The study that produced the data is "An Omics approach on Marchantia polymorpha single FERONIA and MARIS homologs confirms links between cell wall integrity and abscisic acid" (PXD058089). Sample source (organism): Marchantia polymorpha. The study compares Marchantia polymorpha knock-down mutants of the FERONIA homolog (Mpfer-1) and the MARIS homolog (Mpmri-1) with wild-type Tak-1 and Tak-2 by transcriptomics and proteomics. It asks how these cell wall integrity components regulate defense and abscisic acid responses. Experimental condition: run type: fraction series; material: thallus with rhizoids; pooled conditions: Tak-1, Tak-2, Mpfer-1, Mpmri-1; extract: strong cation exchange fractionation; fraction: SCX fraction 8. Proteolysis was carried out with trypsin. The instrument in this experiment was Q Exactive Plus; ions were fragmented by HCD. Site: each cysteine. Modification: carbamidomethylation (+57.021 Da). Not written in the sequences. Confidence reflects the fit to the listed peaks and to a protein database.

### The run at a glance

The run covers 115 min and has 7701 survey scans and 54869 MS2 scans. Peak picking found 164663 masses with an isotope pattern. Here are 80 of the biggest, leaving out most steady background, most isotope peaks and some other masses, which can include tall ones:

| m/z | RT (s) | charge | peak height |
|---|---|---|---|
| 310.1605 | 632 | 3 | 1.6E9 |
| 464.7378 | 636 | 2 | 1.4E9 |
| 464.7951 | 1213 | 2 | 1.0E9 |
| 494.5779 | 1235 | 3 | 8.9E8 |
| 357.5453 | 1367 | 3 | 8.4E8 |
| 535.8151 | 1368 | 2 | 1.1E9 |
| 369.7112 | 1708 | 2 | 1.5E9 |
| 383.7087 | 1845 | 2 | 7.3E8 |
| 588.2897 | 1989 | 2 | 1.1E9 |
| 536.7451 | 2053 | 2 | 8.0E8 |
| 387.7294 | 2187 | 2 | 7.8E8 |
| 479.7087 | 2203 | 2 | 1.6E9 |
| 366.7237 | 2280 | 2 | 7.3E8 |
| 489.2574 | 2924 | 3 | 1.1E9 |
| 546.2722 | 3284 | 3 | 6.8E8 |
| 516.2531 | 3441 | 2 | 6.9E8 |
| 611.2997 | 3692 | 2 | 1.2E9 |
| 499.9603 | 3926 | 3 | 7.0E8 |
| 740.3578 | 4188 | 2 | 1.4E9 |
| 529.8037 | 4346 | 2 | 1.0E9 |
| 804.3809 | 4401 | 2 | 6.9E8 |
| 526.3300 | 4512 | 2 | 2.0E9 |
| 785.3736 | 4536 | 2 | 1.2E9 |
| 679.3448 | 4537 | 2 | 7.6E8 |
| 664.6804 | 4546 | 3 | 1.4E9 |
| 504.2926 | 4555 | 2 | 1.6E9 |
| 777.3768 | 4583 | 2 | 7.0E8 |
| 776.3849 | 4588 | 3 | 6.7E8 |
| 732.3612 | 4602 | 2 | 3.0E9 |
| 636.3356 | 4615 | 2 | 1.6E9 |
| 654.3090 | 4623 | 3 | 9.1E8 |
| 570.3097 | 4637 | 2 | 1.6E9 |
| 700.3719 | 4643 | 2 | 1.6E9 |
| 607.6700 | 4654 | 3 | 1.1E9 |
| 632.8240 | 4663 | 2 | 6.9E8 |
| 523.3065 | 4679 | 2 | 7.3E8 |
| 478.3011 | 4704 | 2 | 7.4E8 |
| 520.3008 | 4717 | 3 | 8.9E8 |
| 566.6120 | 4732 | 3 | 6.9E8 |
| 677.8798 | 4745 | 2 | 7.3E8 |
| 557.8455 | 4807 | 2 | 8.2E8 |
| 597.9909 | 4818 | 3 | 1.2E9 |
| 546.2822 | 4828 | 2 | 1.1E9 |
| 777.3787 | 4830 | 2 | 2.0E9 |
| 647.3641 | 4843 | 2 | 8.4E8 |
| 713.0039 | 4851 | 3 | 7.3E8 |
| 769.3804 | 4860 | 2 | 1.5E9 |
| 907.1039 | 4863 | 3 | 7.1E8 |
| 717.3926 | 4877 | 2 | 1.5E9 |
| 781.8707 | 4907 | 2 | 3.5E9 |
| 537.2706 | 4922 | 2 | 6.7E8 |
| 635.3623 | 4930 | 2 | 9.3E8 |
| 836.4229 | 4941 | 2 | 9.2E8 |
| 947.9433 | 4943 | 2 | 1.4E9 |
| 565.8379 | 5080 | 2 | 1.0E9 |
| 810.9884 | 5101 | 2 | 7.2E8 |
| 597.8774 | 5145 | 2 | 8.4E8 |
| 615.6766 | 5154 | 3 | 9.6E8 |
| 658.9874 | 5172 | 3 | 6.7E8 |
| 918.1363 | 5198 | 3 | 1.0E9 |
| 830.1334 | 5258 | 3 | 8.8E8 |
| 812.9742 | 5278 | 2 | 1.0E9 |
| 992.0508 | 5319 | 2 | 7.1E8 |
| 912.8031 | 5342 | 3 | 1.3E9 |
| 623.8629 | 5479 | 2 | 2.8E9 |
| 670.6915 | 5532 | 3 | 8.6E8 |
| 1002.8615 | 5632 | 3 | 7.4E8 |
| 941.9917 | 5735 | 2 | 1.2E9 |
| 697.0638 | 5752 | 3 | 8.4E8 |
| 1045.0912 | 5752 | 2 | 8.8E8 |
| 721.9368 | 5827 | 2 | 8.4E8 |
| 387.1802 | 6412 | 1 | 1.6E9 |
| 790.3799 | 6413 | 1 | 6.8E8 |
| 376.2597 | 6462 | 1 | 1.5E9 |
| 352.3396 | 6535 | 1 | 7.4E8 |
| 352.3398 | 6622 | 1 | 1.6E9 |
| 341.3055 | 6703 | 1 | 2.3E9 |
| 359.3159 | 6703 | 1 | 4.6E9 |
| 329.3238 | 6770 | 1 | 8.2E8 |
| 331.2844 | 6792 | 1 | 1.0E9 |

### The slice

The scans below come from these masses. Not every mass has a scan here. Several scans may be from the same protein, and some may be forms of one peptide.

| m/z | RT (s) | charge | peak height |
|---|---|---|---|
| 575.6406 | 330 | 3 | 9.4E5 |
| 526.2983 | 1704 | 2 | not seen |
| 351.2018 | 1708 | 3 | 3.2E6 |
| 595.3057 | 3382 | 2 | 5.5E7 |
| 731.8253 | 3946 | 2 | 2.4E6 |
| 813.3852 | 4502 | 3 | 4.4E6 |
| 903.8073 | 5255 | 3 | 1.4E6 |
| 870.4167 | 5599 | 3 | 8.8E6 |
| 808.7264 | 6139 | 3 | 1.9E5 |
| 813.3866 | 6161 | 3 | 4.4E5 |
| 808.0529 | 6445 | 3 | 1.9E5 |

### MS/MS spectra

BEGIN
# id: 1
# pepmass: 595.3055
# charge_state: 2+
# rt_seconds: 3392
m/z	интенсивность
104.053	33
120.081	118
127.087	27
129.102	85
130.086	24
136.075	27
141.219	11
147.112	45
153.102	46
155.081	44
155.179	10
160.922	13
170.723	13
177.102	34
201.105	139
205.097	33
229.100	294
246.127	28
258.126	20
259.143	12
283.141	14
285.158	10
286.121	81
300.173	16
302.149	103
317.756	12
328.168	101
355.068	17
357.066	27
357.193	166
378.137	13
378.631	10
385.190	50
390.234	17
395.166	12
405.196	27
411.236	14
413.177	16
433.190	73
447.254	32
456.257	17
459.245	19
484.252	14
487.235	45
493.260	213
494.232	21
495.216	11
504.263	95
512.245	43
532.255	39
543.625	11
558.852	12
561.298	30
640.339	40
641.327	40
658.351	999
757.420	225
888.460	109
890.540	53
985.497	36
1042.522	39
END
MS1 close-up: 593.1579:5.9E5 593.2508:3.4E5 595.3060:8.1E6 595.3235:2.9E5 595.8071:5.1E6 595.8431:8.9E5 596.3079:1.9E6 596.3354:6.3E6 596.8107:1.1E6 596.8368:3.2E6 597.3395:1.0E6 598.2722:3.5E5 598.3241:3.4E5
What each peak is: 104.05 (immonium M), 120.08 (immonium F), 127.09 (GP-CO internal), 129.10 (y1-H2O), 130.09 (y1-NH3), 147.11 (y1), 155.08 (GP internal), 177.10 (a2), 201.11 (PM-CO internal), 205.10 (b2), 229.10 (PM internal), 286.12 (GPM internal), 302.15 (b3), 328.17 (PMV internal), 385.19 (GPMV internal), 390.23 (y4), 405.20 (a4), 413.18 (PNGGS internal), 433.19 (b4), 447.25 (y5), 484.25 (y10-H2O^2), 493.26 (y10^2), 504.26 (a5), 512.25 (PNGGSV internal), 532.26 (b5), 561.30 (y6), 640.34 (y7-H2O), 641.33 (y7-NH3), 658.35 (y7), 757.42 (y8), 888.46 (y9)
Match: FGPMVPNGGSVK
Conf.: very high
Could also be: none found

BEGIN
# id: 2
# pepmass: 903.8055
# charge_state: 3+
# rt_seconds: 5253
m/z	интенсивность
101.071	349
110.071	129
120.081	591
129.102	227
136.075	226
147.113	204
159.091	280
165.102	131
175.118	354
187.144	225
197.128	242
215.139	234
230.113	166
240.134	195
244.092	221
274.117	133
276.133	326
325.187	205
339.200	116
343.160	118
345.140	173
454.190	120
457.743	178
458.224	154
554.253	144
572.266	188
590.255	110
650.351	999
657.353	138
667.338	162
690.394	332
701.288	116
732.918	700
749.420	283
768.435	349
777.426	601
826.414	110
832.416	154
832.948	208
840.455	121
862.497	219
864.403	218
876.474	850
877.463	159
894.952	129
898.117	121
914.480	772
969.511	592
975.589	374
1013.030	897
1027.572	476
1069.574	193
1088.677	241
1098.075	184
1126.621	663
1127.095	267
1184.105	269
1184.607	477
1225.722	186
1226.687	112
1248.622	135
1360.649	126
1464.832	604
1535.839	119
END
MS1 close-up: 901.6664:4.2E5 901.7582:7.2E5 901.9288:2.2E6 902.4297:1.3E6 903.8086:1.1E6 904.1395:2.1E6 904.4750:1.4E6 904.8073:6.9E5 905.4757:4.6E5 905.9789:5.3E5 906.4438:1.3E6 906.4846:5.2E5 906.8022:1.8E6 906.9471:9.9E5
What each peak is: 101.07 (immonium Q), 110.07 (immonium H), 136.08 (immonium Y), 159.09 (immonium W), 175.12 (y1), 187.14 (a2), 197.13 (b2-H2O), 215.14 (b2), 230.11 (TQ internal), 240.13 (APA internal), 244.09 (QD internal), 274.12 (SW internal), 325.19 (b3-H2O), 339.20 (PAAV internal), 343.16 (DGGL internal), 345.14 (TQD internal), 457.74 (y8^2), 458.22 (b4), 554.25 (b6-H2O), 572.27 (b6), 667.34 (b7-H2O), 690.39 (y6), 732.92 (y14^2), 768.44 (y15^2), 777.43 (y7), 832.95 (y16^2), 876.47 (y17^2), 898.12 (precursor-NH3^3), 914.48 (y8), 969.51 (y18^2), 1013.03 (y19^2), 1027.57 (y9), 1069.57 (y20^2), 1098.08 (y21^2), 1126.62 (y10), 1184.11 (y23^2), 1184.61 (y23^2 isotope), 1464.83 (y14)
Match: LTQDGGLSWSEAPAAVVIHSPYALAR
Conf.: very high
Could also be: none found

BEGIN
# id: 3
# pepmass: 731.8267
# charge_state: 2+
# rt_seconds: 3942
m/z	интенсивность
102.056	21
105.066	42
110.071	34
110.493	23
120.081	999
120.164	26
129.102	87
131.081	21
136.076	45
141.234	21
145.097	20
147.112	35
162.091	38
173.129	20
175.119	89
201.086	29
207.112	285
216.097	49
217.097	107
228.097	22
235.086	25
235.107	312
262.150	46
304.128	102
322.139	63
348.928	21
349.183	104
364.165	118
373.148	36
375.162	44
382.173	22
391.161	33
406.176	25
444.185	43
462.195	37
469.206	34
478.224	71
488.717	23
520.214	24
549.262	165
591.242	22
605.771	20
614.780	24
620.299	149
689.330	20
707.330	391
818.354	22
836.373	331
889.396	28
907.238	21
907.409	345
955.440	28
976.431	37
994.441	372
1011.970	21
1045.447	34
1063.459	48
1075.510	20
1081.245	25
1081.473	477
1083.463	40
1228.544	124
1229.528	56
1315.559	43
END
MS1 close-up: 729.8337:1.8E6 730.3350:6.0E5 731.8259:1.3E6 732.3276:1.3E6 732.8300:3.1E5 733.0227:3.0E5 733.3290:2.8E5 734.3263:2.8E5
What each peak is: 102.06 (immonium E), 120.08 (immonium F), 175.12 (y1), 201.09 (AE internal), 207.11 (a2), 217.10 (b2-H2O), 235.11 (b2), 262.15 (y2), 304.13 (SFS-H2O internal), 322.14 (SFS internal), 349.18 (y3), 364.17 (b3-H2O), 382.17 (b3), 469.21 (b4), 478.22 (y4), 488.72 (y10-H2O^2), 549.26 (y5), 605.77 (y12-H2O^2), 614.78 (y12^2), 620.30 (y6), 707.33 (y7), 818.35 (y8-H2O), 836.37 (y8), 889.40 (y9-H2O), 907.41 (y9), 976.43 (y10-H2O), 994.44 (y10), 1063.46 (y11-H2O), 1081.47 (y11), 1228.54 (y12)
Match: FSFSSAESAAESSR
Conf.: very high
Could also be: none found

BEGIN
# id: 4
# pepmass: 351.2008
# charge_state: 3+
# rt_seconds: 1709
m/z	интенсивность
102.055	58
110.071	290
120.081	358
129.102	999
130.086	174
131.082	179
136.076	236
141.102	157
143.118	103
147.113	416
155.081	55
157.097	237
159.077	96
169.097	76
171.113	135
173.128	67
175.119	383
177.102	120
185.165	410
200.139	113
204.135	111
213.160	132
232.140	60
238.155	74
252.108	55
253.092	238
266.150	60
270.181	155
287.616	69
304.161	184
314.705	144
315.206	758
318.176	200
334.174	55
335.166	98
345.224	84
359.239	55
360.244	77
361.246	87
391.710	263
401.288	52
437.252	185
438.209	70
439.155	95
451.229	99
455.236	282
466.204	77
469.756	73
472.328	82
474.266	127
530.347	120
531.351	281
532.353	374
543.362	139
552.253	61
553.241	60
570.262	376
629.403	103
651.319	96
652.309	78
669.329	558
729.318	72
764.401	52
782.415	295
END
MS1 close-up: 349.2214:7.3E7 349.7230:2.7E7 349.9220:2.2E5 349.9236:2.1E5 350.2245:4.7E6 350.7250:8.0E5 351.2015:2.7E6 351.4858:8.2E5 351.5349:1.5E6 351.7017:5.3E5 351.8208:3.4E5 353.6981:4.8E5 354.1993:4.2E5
What each peak is: 110.07 (immonium H), 129.10 (y1-H2O), 130.09 (y1-NH3), 143.12 (a2), 147.11 (y1), 171.11 (b2), 204.14 (y2), 270.18 (b3), 318.18 (y3), 335.17 (y6^2), 391.71 (y7^2), 438.21 (y4-NH3), 455.24 (y4), 466.20 (VDHN internal), 469.76 (y9^2), 552.25 (y5-H2O), 553.24 (y5-NH3), 570.26 (y5), 651.32 (y6-H2O), 652.31 (y6-NH3), 669.33 (y6), 764.40 (y7-H2O), 782.42 (y7)
Match: IGVIVDHNGK
Conf.: very high
Could also be: none found

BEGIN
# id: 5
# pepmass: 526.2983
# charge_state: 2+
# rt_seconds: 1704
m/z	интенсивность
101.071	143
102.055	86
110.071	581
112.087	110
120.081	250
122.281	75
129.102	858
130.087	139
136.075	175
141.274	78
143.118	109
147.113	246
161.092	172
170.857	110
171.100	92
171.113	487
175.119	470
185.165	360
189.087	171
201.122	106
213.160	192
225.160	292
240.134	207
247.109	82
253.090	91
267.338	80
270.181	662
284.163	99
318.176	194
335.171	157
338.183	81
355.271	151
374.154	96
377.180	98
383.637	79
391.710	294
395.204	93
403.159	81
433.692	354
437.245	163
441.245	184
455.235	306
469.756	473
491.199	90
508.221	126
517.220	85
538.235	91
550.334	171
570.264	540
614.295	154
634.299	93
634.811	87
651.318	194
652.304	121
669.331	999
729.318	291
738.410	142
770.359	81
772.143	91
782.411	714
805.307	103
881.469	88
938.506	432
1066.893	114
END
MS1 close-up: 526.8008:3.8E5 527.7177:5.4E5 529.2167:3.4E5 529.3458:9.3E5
Same neutral mass as scan 4, at another charge and at about the same time. Shared peaks include scan 4's y3, y4, y5, y6, y6^2, y7, y7^2 and y9^2.
What each peak is: 110.07 (immonium H), 129.10 (y1-H2O), 130.09 (y1-NH3), 143.12 (a2), 147.11 (y1), 171.11 (b2), 185.17 (VI-CO internal), 213.16 (VI internal), 270.18 (b3), 318.18 (y3), 335.17 (y6^2), 391.71 (y7^2), 441.25 (y8^2), 455.24 (y4), 469.76 (y9^2), 570.26 (y5), 651.32 (y6-H2O), 652.30 (y6-NH3), 669.33 (y6), 782.41 (y7), 938.51 (y9)
Match: IGVIVDHNGK
Conf.: very high
Could also be: none found

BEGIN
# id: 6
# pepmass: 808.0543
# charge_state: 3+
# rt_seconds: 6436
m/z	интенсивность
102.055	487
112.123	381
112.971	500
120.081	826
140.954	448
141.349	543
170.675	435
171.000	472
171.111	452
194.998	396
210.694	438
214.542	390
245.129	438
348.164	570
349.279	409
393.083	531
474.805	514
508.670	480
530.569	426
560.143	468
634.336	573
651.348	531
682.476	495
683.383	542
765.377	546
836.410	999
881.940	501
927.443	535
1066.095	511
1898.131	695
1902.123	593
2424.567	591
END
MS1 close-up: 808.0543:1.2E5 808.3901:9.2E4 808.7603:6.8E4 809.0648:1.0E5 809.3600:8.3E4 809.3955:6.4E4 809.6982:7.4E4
What each peak is: 102.06 (immonium E), 120.08 (immonium F), 634.34 (y6), 651.35 (b6), 765.38 (y7), 836.41 (y8), 927.44 (b8)
Match: LHISAEFEGGSEESIAMSGEITK
Conf.: low
Could also be: none found

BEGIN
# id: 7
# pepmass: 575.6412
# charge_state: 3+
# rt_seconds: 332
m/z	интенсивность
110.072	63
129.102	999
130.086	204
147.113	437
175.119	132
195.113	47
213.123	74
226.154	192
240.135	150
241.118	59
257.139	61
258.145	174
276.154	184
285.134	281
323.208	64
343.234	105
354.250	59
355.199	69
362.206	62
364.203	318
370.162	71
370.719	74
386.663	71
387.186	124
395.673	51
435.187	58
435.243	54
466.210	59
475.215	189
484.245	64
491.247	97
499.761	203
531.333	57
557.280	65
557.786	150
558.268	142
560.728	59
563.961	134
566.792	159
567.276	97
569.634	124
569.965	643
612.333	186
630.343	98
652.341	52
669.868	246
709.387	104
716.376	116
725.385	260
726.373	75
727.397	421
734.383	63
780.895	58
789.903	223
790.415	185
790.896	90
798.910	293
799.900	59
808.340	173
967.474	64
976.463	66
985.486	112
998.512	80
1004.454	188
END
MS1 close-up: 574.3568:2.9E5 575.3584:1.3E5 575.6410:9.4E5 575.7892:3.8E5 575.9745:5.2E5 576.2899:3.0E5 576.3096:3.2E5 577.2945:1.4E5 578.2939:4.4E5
What each peak is: no ion series assigned
Match: no confident match

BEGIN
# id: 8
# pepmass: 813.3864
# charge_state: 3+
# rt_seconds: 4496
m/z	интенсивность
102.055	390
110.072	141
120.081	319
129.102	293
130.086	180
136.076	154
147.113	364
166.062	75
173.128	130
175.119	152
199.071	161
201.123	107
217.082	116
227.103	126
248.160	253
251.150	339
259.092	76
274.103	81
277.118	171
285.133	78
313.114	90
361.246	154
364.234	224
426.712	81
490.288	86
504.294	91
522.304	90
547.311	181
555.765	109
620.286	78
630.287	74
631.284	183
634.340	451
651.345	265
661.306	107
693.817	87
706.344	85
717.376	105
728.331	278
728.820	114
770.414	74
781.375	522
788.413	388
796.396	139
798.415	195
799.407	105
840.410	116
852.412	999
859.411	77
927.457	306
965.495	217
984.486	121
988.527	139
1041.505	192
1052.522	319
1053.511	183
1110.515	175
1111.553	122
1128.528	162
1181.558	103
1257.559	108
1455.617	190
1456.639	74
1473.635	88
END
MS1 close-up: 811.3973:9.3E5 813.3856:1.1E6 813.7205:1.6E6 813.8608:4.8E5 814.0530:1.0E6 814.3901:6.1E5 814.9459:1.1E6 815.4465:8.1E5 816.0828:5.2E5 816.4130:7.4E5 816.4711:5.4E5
What each peak is: 102.06 (immonium E), 110.07 (immonium H), 120.08 (immonium F), 129.10 (y1-H2O), 130.09 (y1-NH3), 147.11 (y1), 173.13 (IS-CO internal), 199.07 (SE-H2O internal), 201.12 (IS internal), 217.08 (SE internal), 248.16 (y2), 251.15 (b2), 259.09 (EE internal), 274.10 (GSE internal), 277.12 (EF internal), 361.25 (y3), 364.23 (b3), 426.71 (y8^2), 490.29 (y4), 504.29 (b5-H2O), 522.30 (b5), 547.31 (y5), 555.77 (b11-H2O^2), 620.29 (b12-H2O^2), 634.34 (y6), 651.35 (b6), 693.82 (b13^2), 717.38 (y7-CH4SO), 728.33 (b14-H2O^2), 770.41 (a7), 781.38 (y7), 788.41 (y8-CH4SO), 798.42 (b7), 852.41 (y8), 927.46 (b8), 965.50 (y9), 984.49 (b9), 988.53 (y10-CH4SO), 1041.51 (b10), 1052.52 (y10), 1110.52 (b11-H2O), 1128.53 (b11), 1181.56 (y11), 1257.56 (b12), 1473.64 (b14)
Match: LHISAEFEGGSEESIAM[Oxidation]SGEITK
Conf.: very high
Could also be: none found

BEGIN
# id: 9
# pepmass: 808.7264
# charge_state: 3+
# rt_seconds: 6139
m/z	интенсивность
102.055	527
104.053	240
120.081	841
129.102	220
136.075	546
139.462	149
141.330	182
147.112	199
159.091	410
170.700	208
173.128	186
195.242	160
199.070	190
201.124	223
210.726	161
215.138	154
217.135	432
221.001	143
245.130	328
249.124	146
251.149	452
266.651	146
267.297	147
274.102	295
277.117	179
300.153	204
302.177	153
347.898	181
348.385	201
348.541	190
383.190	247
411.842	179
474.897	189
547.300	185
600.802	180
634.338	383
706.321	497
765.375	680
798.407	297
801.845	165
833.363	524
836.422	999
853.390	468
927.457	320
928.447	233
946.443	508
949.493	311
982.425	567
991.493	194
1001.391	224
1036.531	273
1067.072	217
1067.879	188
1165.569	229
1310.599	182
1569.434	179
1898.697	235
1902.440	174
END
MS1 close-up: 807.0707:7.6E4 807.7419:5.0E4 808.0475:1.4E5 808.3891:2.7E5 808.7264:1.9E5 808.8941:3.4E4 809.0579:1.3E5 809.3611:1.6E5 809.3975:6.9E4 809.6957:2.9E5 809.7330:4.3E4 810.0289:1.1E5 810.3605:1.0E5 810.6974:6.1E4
What each peak is: 102.06 (immonium E), 104.05 (immonium M), 120.08 (immonium F), 129.10 (y1-H2O), 147.11 (y1), 217.14 (b4-H2O^2), 251.15 (b2), 274.10 (GSE internal), 300.15 (GEI internal), 383.19 (y7^2), 547.30 (y5), 634.34 (y6), 765.38 (y7), 798.41 (b7), 836.42 (y8), 927.46 (b8), 949.49 (y9), 1036.53 (y10), 1165.57 (y11)
Match: LHISAEFEGGSEESIAMSGEITK as its M+2 isotope
Conf.: high
Could also be: none found

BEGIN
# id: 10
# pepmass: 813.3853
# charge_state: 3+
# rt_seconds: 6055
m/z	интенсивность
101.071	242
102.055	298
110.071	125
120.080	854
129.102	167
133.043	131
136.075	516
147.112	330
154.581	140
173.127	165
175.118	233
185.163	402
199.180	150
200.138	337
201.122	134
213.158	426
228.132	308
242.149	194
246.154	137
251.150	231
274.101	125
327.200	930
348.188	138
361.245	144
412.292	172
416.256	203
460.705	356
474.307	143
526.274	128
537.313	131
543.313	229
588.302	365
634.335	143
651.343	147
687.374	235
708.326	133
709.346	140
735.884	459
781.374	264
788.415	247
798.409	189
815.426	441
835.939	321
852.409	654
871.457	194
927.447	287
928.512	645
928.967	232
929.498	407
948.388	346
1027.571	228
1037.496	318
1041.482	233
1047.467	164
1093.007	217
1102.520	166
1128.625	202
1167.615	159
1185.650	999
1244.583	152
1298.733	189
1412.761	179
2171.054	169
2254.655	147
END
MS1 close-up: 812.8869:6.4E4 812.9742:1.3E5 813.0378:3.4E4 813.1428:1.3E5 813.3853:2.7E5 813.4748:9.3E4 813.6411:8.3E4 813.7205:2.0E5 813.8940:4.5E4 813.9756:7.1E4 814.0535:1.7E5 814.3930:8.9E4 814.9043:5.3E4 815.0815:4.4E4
The same precursor as scan 8, but 26 min later. Recurring here: that scan's b7, b8, b10, y1, y3, y6, y7 and y8.
What each peak is: 102.06 (immonium E), 110.07 (immonium H), 120.08 (immonium F), 129.10 (y1-H2O), 147.11 (y1), 251.15 (b2), 274.10 (GSE internal), 361.25 (y3), 634.34 (y6), 651.34 (b6), 781.37 (y7), 788.42 (y8-CH4SO), 798.41 (b7), 852.41 (y8), 927.45 (b8), 1041.48 (b10)
Match: LHISAEFEGGSEESIAM[Oxidation]SGEITK
Conf.: high
Could also be: none found

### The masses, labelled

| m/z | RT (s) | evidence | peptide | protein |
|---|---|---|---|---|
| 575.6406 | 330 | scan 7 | unknown | - |
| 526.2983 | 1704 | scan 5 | IGVIVDHNGK | CNH domain-containing protein (A0A176VFR1) |
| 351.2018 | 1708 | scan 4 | IGVIVDHNGK | CNH domain-containing protein (A0A176VFR1) |
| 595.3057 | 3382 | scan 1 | FGPMVPNGGSVK | Bet v I/Major latex protein domain-containing protein (A0A176VV36) |
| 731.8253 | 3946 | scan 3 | FSFSSAESAAESSR | CNH domain-containing protein (A0A176VFR1) |
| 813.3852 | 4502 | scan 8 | LHISAEFEGGSEESIAM[Oxidation]SGEITK | Bet v I/Major latex protein domain-containing protein (A0A176VV36) |
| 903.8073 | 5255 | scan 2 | LTQDGGLSWSEAPAAVVIHSPYALAR | CNH domain-containing protein (A0A176VFR1) |
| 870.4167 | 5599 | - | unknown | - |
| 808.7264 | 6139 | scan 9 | LHISAEFEGGSEESIAMSGEITK as its M+2 isotope | Bet v I/Major latex protein domain-containing protein (A0A176VV36) |
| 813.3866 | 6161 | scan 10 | LHISAEFEGGSEESIAM[Oxidation]SGEITK | Bet v I/Major latex protein domain-containing protein (A0A176VV36) |
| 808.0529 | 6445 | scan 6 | LHISAEFEGGSEESIAMSGEITK (uncertain) | Bet v I/Major latex protein domain-containing protein (A0A176VV36), if the peptide is right |

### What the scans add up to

- Scans 1, 8, 9 and 10: 2 peptides of Bet v I/Major latex protein domain-containing protein (AXG93_4776s1200, A0A176VV36). These scans cover residues 56-67 and 114-136 of its 154 residues. Scan 6 may belong here too.
- Scans 2, 3, 4 and 5: 3 peptides of CNH domain-containing protein (AXG93_4751s1170, A0A176VFR1). These scans cover residues 214-249 and 862-875 of its 1045 residues.